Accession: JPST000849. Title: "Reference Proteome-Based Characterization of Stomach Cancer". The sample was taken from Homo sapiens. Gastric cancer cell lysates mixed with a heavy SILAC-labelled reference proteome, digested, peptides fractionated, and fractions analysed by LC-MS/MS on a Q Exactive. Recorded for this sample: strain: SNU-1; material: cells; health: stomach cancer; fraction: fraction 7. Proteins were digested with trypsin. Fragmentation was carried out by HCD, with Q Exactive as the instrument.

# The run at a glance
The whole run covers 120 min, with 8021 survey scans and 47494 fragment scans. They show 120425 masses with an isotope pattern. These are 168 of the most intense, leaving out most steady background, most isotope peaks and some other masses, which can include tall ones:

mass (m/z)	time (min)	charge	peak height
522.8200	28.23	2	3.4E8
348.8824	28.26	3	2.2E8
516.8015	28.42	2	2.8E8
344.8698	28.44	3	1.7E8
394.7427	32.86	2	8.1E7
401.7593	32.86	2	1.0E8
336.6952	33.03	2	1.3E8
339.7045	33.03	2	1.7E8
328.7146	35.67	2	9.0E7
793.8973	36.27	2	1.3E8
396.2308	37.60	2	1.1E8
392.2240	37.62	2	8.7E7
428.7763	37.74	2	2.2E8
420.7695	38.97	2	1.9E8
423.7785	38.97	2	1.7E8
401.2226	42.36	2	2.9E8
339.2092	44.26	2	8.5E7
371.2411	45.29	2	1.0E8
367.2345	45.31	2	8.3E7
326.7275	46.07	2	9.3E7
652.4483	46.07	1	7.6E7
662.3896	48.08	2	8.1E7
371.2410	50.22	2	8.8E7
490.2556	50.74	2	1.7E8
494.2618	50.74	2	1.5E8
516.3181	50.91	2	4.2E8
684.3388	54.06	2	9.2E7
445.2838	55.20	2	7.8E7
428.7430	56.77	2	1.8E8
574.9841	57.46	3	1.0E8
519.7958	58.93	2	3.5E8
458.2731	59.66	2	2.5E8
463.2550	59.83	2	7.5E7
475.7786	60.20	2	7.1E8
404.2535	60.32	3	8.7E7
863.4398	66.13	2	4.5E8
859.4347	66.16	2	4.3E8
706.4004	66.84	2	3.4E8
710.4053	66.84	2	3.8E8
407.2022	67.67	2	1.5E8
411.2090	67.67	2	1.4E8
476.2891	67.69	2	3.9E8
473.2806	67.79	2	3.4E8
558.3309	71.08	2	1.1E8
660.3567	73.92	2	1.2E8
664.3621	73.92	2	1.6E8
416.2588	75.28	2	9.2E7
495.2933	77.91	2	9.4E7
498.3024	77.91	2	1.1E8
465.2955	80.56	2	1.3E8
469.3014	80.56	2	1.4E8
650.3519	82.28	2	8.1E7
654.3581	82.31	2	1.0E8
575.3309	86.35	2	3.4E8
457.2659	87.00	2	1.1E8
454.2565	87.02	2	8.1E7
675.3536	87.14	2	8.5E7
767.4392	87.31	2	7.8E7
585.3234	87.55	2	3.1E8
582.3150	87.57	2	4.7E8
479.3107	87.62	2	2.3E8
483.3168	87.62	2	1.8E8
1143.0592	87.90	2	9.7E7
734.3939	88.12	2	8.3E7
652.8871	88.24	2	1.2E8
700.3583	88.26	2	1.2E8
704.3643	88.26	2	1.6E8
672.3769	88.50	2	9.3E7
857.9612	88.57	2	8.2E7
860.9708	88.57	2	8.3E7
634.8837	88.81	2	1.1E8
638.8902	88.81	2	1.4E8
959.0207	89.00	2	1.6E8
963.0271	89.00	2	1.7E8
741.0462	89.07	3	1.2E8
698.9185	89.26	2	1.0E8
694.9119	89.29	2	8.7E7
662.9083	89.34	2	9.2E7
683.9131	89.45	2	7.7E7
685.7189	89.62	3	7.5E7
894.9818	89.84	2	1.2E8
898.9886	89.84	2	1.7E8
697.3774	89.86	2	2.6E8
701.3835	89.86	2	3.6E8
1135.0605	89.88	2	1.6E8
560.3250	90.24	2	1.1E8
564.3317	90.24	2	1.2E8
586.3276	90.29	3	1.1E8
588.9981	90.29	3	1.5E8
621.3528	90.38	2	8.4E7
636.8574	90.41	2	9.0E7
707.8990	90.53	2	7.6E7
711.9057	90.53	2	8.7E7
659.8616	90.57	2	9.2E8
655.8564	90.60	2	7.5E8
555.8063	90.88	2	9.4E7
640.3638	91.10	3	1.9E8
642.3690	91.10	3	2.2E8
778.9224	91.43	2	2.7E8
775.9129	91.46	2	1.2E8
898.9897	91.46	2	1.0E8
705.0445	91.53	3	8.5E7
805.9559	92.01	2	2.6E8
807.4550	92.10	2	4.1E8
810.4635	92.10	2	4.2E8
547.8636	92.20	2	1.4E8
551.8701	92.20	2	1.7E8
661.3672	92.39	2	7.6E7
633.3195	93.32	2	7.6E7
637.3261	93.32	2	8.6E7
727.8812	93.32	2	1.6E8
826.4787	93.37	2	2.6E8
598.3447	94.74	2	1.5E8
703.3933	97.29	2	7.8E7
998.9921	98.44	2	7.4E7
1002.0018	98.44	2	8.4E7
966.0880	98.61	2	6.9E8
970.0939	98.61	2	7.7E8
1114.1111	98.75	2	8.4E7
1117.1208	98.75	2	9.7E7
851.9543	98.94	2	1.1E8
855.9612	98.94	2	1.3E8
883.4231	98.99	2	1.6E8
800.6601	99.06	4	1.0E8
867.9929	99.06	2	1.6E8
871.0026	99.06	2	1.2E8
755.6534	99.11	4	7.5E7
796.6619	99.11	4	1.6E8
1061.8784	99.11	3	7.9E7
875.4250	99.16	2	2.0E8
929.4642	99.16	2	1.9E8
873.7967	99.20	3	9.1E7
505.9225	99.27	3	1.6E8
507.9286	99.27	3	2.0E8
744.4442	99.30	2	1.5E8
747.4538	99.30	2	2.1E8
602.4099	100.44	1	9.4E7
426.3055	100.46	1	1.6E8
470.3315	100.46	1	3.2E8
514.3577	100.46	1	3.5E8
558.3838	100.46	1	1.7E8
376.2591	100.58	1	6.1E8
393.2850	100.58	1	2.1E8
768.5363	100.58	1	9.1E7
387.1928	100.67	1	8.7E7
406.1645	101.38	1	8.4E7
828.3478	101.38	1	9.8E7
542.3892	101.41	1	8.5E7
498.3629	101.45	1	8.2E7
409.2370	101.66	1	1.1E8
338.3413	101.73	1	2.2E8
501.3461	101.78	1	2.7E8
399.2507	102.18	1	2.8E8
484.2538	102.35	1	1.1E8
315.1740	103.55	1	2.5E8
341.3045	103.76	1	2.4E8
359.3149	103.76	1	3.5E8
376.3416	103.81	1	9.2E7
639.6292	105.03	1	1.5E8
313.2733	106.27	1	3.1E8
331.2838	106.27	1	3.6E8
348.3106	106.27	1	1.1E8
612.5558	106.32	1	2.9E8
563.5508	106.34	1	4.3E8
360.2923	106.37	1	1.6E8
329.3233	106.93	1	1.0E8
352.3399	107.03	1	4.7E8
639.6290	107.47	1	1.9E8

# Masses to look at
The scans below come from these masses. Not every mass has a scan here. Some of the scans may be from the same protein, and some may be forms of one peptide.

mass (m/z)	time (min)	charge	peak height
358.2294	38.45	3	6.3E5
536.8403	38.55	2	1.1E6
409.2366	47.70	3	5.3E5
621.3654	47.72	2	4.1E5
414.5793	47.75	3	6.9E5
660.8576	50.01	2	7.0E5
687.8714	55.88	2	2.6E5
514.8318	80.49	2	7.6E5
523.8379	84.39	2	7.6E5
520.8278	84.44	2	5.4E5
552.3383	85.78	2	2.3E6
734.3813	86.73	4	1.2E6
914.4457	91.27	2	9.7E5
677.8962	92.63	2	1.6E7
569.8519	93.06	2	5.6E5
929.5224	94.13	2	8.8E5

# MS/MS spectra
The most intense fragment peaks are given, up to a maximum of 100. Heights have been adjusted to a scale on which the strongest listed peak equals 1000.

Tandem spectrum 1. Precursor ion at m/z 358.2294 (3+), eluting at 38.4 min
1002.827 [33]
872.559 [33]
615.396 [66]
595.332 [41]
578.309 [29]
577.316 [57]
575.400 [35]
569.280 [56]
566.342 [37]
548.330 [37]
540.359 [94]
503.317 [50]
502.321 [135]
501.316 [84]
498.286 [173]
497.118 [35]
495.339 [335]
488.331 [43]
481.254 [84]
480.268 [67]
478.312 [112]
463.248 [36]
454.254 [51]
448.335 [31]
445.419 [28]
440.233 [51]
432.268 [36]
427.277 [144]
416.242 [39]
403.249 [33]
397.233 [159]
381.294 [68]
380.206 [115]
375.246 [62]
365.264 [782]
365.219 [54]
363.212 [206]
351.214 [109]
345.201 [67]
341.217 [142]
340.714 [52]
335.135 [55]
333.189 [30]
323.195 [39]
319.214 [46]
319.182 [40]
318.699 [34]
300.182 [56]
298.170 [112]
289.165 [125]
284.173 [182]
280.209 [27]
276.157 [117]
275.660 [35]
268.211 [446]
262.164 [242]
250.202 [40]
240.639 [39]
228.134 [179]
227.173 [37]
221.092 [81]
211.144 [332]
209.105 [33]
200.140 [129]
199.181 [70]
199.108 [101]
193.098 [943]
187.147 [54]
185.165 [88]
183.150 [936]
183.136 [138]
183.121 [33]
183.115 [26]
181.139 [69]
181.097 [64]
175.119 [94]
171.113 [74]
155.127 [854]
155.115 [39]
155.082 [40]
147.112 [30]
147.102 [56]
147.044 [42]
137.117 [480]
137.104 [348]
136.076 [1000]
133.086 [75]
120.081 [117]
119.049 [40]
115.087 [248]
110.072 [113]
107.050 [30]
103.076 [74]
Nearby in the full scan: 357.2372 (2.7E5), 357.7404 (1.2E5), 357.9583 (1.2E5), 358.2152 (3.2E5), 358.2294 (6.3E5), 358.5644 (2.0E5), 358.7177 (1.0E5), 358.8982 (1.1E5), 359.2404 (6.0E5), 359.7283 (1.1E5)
Likeliest peptide: YK(+8)PTPIPIK(+8) [99%]
Protein: Desmoglein-2 (DSG2, Q14126)
Fragment assignments: 136.076 is immonium Y | 137.117 is y1-H2O | 155.127 is y1 | 183.136 is y3 2+ | 240.639 is b4-H2O 2+ | 250.202 is y2-H2O | 268.211 is y2 | 289.165 is b5-H2O 2+ | 298.170 is b5 2+ | 300.182 is b2 | 365.264 is y3 | 380.206 is b3-NH3 | 397.233 is b3 | 432.268 is int K(+8)PTP | 480.268 is b4-H2O | 481.254 is b4-NH3 | 498.286 is b4 | 575.400 is y5 | 577.316 is b5-H2O | 578.309 is b5-NH3 | 595.332 is b5

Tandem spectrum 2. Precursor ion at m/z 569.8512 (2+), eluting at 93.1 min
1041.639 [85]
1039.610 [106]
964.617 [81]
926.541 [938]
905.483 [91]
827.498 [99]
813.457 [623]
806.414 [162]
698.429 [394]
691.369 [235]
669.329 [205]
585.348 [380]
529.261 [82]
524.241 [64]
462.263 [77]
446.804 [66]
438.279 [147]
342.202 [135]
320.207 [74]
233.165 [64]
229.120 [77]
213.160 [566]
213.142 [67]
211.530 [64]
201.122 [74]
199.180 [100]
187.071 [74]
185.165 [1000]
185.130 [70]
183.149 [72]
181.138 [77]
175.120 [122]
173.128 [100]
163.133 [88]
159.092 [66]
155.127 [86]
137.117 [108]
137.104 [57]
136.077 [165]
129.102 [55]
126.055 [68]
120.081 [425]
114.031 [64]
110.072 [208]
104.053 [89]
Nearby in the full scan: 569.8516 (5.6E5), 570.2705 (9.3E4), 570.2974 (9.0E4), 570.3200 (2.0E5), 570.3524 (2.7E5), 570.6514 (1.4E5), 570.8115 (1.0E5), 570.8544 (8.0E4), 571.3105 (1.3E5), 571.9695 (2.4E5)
Likeliest peptide: VLLDIFTGVR(+6) [99%]
Protein: DNA ligase 3 (LIG3, P49916)
Fragment assignments: 120.081 is immonium F | 181.138 is y1 | 185.165 is a2 | 201.122 is int LD-CO | 213.160 is b2 | 229.120 is int LD | 320.207 is y3-NH3 | 342.202 is int LLD | 438.279 is y4 | 585.348 is y5 | 698.429 is y6 | 813.457 is y7 | 926.541 is y8

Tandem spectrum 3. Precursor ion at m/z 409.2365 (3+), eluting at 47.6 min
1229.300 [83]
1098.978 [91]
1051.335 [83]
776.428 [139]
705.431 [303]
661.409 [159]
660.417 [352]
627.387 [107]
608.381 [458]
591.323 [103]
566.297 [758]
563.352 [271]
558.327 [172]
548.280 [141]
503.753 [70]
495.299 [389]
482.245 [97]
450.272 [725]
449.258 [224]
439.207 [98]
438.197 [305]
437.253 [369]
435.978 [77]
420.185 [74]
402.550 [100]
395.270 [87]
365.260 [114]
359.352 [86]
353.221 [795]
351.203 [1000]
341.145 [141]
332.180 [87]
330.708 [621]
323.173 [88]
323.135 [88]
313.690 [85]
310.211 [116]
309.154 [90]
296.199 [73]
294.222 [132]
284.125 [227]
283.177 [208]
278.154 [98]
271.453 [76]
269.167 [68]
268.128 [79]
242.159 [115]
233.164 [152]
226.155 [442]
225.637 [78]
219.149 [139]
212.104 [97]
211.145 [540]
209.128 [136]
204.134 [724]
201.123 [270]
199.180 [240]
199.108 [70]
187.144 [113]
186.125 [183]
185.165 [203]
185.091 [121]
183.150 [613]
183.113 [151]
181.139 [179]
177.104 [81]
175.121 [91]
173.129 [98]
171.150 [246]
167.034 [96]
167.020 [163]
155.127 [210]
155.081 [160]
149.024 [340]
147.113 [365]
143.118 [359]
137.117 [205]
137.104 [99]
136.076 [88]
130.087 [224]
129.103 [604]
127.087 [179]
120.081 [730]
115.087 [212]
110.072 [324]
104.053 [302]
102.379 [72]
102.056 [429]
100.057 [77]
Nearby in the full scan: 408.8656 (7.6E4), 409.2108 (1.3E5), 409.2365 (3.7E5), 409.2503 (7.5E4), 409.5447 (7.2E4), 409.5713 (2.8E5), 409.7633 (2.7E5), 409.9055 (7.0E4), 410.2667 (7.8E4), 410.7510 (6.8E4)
Likeliest peptide: KPGPGEPLVFGK [99%]
Protein: Branched-chain-amino-acid aminotransferase, mitochondrial (BCAT2, O15382)
Fragment assignments: 102.056 is immonium E | 120.081 is immonium F | 129.103 is y1-H2O | 130.087 is y1-NH3 | 147.113 is y1 | 186.125 is y2-H2O | 204.134 is y2 | 209.128 is b2-NH3 | 212.104 is int GPG | 225.637 is y4 2+ | 226.155 is b2 | 283.177 is b3 | 284.125 is int PGE | 309.154 is int PGPG | 310.211 is int PLV | 323.173 is b7-H2O 2+ | 330.708 is y6 2+ | 332.180 is b7 2+ | 341.145 is int GPGE | 351.203 is y3 | 437.253 is b5 | 438.197 is int PGPGE | 450.272 is y4 | 548.280 is b6-H2O | 563.352 is y5 | 566.297 is b6 | 660.417 is y6 | 776.428 is b8

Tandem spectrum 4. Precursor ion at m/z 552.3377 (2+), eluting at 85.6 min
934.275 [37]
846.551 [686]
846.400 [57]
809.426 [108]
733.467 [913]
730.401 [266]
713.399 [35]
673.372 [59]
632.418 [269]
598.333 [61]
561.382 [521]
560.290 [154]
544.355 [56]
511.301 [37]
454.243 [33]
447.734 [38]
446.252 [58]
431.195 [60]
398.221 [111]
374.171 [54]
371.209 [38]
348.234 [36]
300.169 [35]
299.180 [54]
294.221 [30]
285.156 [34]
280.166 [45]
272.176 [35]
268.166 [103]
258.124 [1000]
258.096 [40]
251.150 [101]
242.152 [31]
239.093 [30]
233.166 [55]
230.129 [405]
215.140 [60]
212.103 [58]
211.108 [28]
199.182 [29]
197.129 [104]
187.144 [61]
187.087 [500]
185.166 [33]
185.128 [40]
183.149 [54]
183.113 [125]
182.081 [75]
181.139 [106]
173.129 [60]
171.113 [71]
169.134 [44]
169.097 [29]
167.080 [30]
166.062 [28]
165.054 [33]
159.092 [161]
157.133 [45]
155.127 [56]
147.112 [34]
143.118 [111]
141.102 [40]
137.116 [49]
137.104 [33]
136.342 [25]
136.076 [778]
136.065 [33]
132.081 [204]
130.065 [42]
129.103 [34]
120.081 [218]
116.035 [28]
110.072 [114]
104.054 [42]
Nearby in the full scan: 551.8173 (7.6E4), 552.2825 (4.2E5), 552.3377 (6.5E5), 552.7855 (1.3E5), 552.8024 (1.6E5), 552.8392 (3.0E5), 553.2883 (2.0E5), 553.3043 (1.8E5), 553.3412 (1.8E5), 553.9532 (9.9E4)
Likeliest peptide: AWITAPVALR(+6) [99%]
Protein: Desmoglein-2 (DSG2, Q14126)
Fragment assignments: 141.102 is int AP-CO | 143.118 is int VA-CO | 157.133 is int AL-CO | 159.092 is immonium W | 169.097 is int AP | 169.134 is int PV-CO | 171.113 is int VA | 181.139 is y1 | 185.128 is int AL | 187.144 is int IT-CO | 197.129 is int PV | 215.140 is int IT | 230.129 is a2 | 258.124 is b2 | 268.166 is int APV | 272.176 is int WI-CO | 294.221 is y2 | 300.169 is int WI | 348.234 is y3-NH3 | 371.209 is b3 | 454.243 is b4-H2O | 544.355 is y5-NH3 | 561.382 is y5 | 632.418 is y6 | 733.467 is y7 | 846.551 is y8

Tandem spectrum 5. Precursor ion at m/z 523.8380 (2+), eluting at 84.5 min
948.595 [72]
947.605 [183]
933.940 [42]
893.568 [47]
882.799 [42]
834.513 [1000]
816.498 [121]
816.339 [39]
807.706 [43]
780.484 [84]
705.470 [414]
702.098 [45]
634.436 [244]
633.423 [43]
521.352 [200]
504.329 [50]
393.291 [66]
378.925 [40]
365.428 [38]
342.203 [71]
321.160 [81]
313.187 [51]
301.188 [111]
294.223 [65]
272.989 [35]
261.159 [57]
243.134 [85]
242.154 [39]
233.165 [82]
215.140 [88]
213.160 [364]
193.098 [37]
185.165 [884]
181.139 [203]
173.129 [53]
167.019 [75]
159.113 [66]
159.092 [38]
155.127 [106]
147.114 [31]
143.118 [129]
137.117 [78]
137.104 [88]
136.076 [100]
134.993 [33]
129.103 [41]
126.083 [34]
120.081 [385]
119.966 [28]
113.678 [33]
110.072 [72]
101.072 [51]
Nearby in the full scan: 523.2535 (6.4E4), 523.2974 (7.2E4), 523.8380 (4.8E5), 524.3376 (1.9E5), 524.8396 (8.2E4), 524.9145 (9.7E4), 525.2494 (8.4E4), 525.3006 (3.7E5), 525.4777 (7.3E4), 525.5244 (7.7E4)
Likeliest peptide: VLEALQVLR(+6) [99%]
Protein: WD repeat-containing protein 26 (WDR26, Q9H7D7)
Fragment assignments: 101.072 is immonium Q | 181.139 is y1 | 185.165 is a2 | 213.160 is b2 | 215.140 is int LE-CO | 243.134 is int LE | 294.223 is y2 | 313.187 is int ALQ | 342.203 is b3 | 393.291 is y3 | 504.329 is y4-NH3 | 521.352 is y4 | 634.436 is y5 | 705.470 is y6 | 816.498 is y7-H2O | 834.513 is y7 | 947.605 is y8

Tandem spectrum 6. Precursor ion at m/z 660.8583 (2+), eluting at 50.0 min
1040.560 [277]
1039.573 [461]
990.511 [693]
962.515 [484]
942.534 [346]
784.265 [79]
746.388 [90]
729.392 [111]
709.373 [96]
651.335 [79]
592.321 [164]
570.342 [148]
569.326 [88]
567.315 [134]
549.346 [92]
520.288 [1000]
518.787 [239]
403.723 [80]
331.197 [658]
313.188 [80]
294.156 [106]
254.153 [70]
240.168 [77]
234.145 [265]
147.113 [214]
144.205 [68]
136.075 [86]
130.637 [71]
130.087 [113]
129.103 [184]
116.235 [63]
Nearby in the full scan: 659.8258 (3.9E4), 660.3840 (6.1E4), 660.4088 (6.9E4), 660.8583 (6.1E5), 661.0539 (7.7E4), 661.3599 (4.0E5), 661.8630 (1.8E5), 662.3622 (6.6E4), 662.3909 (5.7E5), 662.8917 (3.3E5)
Likeliest peptide: (pyro)-QAVPGRPGPFPSK [99%]
Protein: Protein PRRC2C (PRRC2C, Q9Y520)
Fragment assignments: 129.103 is y1-H2O | 130.087 is y1-NH3 | 147.113 is y1 | 234.145 is y2 | 254.153 is a3 | 313.188 is y3-H2O | 331.197 is y3 | 520.288 is y10 2+ | 592.321 is b6 | 729.392 is y7 | 746.388 is b8 | 962.515 is a10 | 990.511 is b10 | 1039.573 is y10

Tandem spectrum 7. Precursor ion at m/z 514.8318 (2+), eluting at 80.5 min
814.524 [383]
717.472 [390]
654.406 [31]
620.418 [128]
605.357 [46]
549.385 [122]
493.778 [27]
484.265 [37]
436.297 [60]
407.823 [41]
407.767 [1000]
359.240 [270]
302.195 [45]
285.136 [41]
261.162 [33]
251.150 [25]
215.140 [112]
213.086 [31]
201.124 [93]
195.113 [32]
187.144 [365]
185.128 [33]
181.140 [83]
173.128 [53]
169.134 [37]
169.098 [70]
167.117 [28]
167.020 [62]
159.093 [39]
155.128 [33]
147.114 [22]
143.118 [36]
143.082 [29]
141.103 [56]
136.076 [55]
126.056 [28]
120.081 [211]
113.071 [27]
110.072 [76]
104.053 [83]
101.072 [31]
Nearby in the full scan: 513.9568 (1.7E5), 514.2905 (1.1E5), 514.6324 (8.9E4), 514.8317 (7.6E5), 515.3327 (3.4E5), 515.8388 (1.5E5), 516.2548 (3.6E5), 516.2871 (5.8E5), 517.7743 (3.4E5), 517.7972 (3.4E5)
Likeliest peptide: TLPPALAALR(+6) [99%]
Protein: Geranylgeranyl transferase type-2 subunit alpha (RABGGTA, Q92696)
Fragment assignments: 141.103 is int PA-CO | 143.082 is int AA | 167.117 is int PP-CO | 169.098 is int PA | 181.140 is y1 | 185.128 is int AL | 187.144 is a2 | 195.113 is int PP | 215.140 is b2 | 302.195 is y6-NH3 2+ | 359.240 is y7 2+ | 407.767 is y8 2+ | 436.297 is y4 | 549.385 is y5 | 620.418 is y6 | 717.472 is y7 | 814.524 is y8

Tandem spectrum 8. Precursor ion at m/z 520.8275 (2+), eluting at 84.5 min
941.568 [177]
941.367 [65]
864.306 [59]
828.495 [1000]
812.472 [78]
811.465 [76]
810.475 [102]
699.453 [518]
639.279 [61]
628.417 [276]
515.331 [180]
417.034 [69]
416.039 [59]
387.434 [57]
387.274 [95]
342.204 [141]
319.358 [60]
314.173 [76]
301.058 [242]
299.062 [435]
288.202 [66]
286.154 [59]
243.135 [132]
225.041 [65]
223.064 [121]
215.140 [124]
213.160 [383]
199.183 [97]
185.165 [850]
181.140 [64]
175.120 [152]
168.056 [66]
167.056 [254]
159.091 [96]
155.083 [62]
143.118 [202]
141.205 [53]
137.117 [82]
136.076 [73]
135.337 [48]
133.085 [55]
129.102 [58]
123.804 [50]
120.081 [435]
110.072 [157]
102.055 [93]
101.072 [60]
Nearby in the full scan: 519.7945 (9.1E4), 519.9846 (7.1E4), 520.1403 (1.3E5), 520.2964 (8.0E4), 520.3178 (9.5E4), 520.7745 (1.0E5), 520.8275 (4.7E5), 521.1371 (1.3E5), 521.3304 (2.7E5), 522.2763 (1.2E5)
Against scan 5, the neutral mass is about 6.02 Da lighter. The peaks in common include scan 5's b2 and b3. Moved by the same mass: that scan's y1 to 175.120, y2 to 288.202, y3 to 387.274, y4 to 515.331, y5 to 628.417.
Likeliest peptide: VLEALQVLR [99%]
Protein: WD repeat-containing protein 26 (WDR26, Q9H7D7)
Fragment assignments: 101.072 is immonium Q | 102.055 is immonium E | 175.120 is y1 | 185.165 is a2 | 213.160 is b2 | 215.140 is int LE-CO | 243.135 is int LE | 288.202 is y2 | 314.173 is int LEA | 342.204 is b3 | 387.274 is y3 | 515.331 is y4 | 628.417 is y5 | 699.453 is y6 | 811.465 is y7-NH3 | 812.472 is y7-NH3 isotope | 828.495 is y7

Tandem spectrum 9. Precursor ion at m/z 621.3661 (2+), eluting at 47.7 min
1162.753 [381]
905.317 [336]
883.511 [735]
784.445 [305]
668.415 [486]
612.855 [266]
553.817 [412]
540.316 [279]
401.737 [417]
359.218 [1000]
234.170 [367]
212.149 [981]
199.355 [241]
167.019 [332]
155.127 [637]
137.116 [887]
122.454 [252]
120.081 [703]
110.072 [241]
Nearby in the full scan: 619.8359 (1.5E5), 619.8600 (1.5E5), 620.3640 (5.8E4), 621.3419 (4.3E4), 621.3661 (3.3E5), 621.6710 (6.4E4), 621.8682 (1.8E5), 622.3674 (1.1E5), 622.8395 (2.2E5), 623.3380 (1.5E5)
Likeliest peptide: K(+8)PGPGEPLVFGK(+8) [99%]
Protein: Branched-chain-amino-acid aminotransferase, mitochondrial (BCAT2, O15382)
Fragment assignments: 120.081 is immonium F | 137.116 is y1-H2O | 155.127 is y1 | 212.149 is y2 | 234.170 is b2 | 359.218 is y3 | 612.855 is p-NH3 2+ | 668.415 is y6 | 784.445 is b8 | 883.511 is b9

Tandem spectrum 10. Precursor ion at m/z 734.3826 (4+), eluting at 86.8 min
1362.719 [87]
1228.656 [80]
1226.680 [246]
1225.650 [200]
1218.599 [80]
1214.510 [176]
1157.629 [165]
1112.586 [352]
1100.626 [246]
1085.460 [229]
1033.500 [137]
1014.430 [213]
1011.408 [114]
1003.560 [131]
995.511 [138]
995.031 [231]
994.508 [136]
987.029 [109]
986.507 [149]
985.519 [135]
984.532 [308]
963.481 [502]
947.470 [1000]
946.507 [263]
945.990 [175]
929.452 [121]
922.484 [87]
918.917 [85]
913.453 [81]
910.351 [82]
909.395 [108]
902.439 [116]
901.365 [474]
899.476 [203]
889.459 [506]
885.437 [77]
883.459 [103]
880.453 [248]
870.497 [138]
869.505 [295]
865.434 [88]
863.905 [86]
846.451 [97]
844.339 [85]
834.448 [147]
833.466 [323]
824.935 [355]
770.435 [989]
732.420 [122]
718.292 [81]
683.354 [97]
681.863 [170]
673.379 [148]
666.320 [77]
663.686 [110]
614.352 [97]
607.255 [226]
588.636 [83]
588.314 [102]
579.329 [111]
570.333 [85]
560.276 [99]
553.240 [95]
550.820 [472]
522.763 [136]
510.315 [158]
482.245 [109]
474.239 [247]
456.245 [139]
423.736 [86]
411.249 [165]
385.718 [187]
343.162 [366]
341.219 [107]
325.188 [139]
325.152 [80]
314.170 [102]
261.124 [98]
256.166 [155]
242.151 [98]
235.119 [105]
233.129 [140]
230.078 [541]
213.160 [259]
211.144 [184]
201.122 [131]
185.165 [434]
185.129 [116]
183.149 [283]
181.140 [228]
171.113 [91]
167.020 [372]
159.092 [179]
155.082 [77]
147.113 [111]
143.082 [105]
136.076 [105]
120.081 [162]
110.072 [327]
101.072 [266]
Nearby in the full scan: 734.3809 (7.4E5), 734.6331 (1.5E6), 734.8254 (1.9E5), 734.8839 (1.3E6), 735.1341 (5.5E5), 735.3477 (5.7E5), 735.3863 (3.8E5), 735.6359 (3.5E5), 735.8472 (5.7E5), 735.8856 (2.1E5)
Likeliest peptide: VIQPHGGGSNPLEGTQHLQDVPYVMVR(+6) [99%]
Protein: Desmoglein-2 (DSG2, Q14126)
Fragment assignments: 101.072 is immonium Q | 110.072 is immonium H | 136.076 is immonium Y | 181.140 is y1 | 183.149 is int PL-CO | 185.165 is a2 | 211.144 is int PL | 213.160 is b2 | 233.129 is int PY-CO | 235.119 is int PH | 242.151 is int IQ | 261.124 is int PY | 325.188 is int NPL | 341.219 is b3 | 343.162 is int QDV | 385.718 is y6 2+ | 411.249 is y3 | 456.245 is int LQDV | 474.239 is b10 2+ | 510.315 is y4 | 522.763 is b11 2+ | 614.352 is b6-H2O | 673.379 is y5 | 681.863 is y11 2+ | 770.435 is y6 | 824.935 is y14 2+ | 865.434 is y24 3+ | 869.505 is y7 | 880.453 is y15-H2O 2+ | 889.459 is y15 2+ | 929.452 is b10-H2O | 945.990 is y16 2+ | 947.470 is b10 | 984.532 is y8 | 985.519 is y17-H2O 2+ | 994.508 is y17 2+ | 1033.500 is b20 2+ | 1112.586 is y9 | 1157.629 is b12 | 1225.650 is y10 | 1362.719 is y11

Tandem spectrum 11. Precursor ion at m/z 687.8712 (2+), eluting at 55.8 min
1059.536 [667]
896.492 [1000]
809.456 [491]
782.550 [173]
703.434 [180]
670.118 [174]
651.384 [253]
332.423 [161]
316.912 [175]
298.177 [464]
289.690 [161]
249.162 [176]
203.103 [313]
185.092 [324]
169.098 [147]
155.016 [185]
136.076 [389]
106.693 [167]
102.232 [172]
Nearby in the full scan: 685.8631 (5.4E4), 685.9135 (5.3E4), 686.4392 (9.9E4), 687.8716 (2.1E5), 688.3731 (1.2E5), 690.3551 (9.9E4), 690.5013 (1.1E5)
Likeliest peptide: TTLYSGTGLSVNR(+6) [90%]
Protein: Phosphatase and actin regulator 2 (PHACTR2, O75167)
Fragment assignments: 136.076 is immonium Y | 185.092 is b2-H2O | 203.103 is b2 | 298.177 is b3-H2O | 651.384 is y6 | 809.456 is y8 | 896.492 is y9 | 1059.536 is y10

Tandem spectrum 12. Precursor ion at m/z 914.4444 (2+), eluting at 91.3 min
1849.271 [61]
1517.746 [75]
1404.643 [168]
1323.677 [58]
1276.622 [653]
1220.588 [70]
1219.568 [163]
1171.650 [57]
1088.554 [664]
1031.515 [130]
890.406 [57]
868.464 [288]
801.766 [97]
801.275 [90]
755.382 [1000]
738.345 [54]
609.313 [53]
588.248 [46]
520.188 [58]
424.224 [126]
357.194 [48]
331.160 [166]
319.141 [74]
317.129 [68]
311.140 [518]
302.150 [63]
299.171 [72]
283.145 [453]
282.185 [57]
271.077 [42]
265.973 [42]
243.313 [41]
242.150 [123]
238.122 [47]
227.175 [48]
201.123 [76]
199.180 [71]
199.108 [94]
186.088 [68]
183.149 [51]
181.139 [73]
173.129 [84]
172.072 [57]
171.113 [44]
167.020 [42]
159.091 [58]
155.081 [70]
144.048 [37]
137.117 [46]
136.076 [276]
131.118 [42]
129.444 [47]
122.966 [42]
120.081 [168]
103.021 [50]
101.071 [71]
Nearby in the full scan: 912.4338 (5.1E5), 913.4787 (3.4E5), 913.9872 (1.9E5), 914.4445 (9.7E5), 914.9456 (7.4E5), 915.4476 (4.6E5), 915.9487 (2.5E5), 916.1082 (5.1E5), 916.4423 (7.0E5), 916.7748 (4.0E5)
Likeliest peptide: YFLQGMGYIPSASMTR(+6) [99%]
Protein: Protein NDRG3 (NDRG3, Q9UGV2)
Fragment assignments: 101.071 is immonium Q | 120.081 is immonium F | 136.076 is immonium Y | 181.139 is y1 | 186.088 is int QG | 242.150 is int LQ | 282.185 is y2 | 283.145 is a2 | 299.171 is int LQG | 311.140 is b2 | 317.129 is int QGM | 424.224 is b3 | 609.313 is b5 | 738.345 is y7-NH3 | 755.382 is y7 | 868.464 is y8 | 1031.515 is y9 | 1088.554 is y10 | 1219.568 is y11 | 1276.622 is y12 | 1404.643 is y13 | 1517.746 is y14

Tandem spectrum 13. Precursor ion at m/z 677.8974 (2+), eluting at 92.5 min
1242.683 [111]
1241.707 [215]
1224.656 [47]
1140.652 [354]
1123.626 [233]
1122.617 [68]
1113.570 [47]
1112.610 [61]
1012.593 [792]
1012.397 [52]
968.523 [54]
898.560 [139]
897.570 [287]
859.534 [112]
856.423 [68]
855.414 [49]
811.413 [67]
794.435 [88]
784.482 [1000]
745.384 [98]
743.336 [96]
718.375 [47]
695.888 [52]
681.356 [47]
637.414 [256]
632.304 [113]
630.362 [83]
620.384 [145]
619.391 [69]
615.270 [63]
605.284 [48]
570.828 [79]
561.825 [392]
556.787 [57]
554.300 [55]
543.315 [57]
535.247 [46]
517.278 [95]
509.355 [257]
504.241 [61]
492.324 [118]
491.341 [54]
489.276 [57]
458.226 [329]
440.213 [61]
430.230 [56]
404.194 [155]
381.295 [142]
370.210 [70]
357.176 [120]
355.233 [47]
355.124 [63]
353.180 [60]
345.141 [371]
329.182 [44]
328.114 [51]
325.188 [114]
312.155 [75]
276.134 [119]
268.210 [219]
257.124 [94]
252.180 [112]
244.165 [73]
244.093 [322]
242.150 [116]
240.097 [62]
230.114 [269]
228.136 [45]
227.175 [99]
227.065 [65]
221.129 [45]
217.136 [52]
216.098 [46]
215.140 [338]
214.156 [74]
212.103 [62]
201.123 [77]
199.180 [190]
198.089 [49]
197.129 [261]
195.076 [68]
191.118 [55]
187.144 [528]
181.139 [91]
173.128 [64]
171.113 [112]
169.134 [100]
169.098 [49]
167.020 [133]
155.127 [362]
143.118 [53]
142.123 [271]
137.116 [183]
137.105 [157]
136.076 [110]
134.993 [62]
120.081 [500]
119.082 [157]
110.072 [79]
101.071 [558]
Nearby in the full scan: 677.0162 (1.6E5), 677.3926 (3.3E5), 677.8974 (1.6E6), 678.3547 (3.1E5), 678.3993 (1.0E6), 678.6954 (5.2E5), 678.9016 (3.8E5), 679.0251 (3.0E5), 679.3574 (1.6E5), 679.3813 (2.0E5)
Likeliest peptide: ITQDIFQQLLK(+8) [99%]
Protein: Methionine--tRNA ligase, cytoplasmic (MARS1, P56192)
Fragment assignments: 101.071 is immonium Q | 120.081 is immonium F | 137.116 is y1-H2O | 155.127 is y1 | 187.144 is a2 | 197.129 is b2-H2O | 199.180 is int LL-CO | 212.103 is int TQ-H2O | 214.156 is int QL-CO | 215.140 is b2 | 216.098 is int QD-CO | 227.175 is int LL | 230.114 is int TQ | 242.150 is int QL | 244.093 is int QD | 257.124 is int QQ | 268.210 is y2 | 276.134 is int FQ | 325.188 is b3-H2O | 345.141 is int TQD | 355.233 is int QLL | 357.176 is int QDI | 370.210 is int QQL | 381.295 is y3 | 404.194 is int FQQ | 430.230 is a4 | 440.213 is b4-H2O | 458.226 is b4 | 491.341 is y4-H2O | 492.324 is y4-NH3 | 509.355 is y4 | 517.278 is int IFQQ | 561.825 is y9-H2O 2+ | 570.828 is y9 2+ | 620.384 is y5-NH3 | 637.414 is y5 | 718.375 is b6 | 784.482 is y6 | 897.570 is y7 | 1012.593 is y8 | 1123.626 is y9-NH3 | 1140.652 is y9 | 1241.707 is y10

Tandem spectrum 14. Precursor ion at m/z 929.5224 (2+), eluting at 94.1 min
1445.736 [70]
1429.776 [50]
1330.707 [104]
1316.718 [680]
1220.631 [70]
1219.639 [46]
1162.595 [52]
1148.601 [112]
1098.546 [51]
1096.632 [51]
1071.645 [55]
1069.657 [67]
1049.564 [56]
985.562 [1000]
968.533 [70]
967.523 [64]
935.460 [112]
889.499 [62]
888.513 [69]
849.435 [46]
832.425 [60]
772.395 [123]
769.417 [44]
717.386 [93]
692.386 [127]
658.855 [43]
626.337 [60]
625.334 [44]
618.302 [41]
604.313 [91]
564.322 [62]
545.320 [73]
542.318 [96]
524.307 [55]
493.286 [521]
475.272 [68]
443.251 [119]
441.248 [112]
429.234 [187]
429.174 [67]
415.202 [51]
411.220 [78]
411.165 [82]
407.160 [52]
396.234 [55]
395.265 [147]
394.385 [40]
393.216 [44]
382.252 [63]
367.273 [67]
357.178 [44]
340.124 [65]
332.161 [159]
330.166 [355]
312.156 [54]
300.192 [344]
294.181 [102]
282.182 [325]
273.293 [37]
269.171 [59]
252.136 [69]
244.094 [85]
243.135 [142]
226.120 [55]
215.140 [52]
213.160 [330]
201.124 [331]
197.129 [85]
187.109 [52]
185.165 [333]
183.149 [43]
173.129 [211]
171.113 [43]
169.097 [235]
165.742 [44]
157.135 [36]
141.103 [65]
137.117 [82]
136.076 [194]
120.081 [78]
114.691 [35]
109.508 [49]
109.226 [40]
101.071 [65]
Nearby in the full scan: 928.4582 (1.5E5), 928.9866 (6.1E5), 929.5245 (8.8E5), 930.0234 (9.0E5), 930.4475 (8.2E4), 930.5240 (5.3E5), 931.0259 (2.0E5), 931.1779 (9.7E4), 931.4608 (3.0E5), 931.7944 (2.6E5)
Likeliest peptide: IVSLEPAYPPVFYLNK(+8) [90%]
Protein: Desmoglein-2 (DSG2, Q14126)
Fragment assignments: 120.081 is immonium F | 136.076 is immonium Y | 137.117 is y1-H2O | 141.103 is int PA-CO | 169.097 is int PA | 173.129 is int SL-CO | 185.165 is a2 | 187.109 is int VS | 197.129 is int PV | 201.124 is int SL | 213.160 is b2 | 215.140 is int LE-CO | 243.135 is int LE | 269.171 is y2 | 282.182 is b3-H2O | 294.181 is int PPV | 300.192 is b3 | 312.156 is int SLE-H2O | 330.166 is int SLE | 332.161 is int PAY | 382.252 is y3 | 395.265 is b4-H2O | 429.234 is int VSLE | 441.248 is int PPVF | 493.286 is y8 2+ | 524.307 is b5-H2O | 542.318 is b5 | 545.320 is y4 | 604.313 is int PPVFY | 625.334 is int PAYPPV | 658.855 is y11 2+ | 692.386 is y5 | 888.513 is y7 | 968.533 is y8-NH3 | 985.562 is y8 | 1049.564 is b10-H2O | 1148.601 is y9 | 1219.639 is y10 | 1316.718 is y11 | 1445.736 is y12

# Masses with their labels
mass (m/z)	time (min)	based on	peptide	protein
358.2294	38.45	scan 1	YK(+8)PTPIPIK(+8)	DSG2
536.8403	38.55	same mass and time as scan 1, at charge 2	YK(+8)PTPIPIK(+8)	DSG2
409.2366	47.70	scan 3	KPGPGEPLVFGK	BCAT2
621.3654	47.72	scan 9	K(+8)PGPGEPLVFGK(+8)	BCAT2
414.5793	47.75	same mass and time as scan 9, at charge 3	K(+8)PGPGEPLVFGK(+8)	BCAT2
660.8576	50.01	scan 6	(pyro)-QAVPGRPGPFPSK	PRRC2C
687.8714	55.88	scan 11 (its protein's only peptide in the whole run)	TTLYSGTGLSVNR(+6)	PHACTR2 (rests on one peptide)
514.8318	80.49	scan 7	TLPPALAALR(+6)	RABGGTA
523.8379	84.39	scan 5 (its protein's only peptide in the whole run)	VLEALQVLR(+6)	WDR26 (rests on one peptide)
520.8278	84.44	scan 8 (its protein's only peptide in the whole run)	VLEALQVLR	WDR26 (rests on one peptide)
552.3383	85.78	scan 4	AWITAPVALR(+6)	DSG2
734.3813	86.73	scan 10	VIQPHGGGSNPLEGTQHLQDVPYVMVR(+6)	DSG2
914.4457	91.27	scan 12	YFLQGMGYIPSASMTR(+6)	NDRG3
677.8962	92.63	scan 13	ITQDIFQQLLK(+8)	MARS1
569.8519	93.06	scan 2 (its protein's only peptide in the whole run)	VLLDIFTGVR(+6)	LIG3 (rests on one peptide)
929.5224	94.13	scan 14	IVSLEPAYPPVFYLNK(+8)	DSG2

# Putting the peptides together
- Scans 1, 4, 10 and 14: 4 peptides of Desmoglein-2 (DSG2, Q14126). These scans cover residues 50-59, 200-215, 368-376 and 991-1017 of its 1118 residues.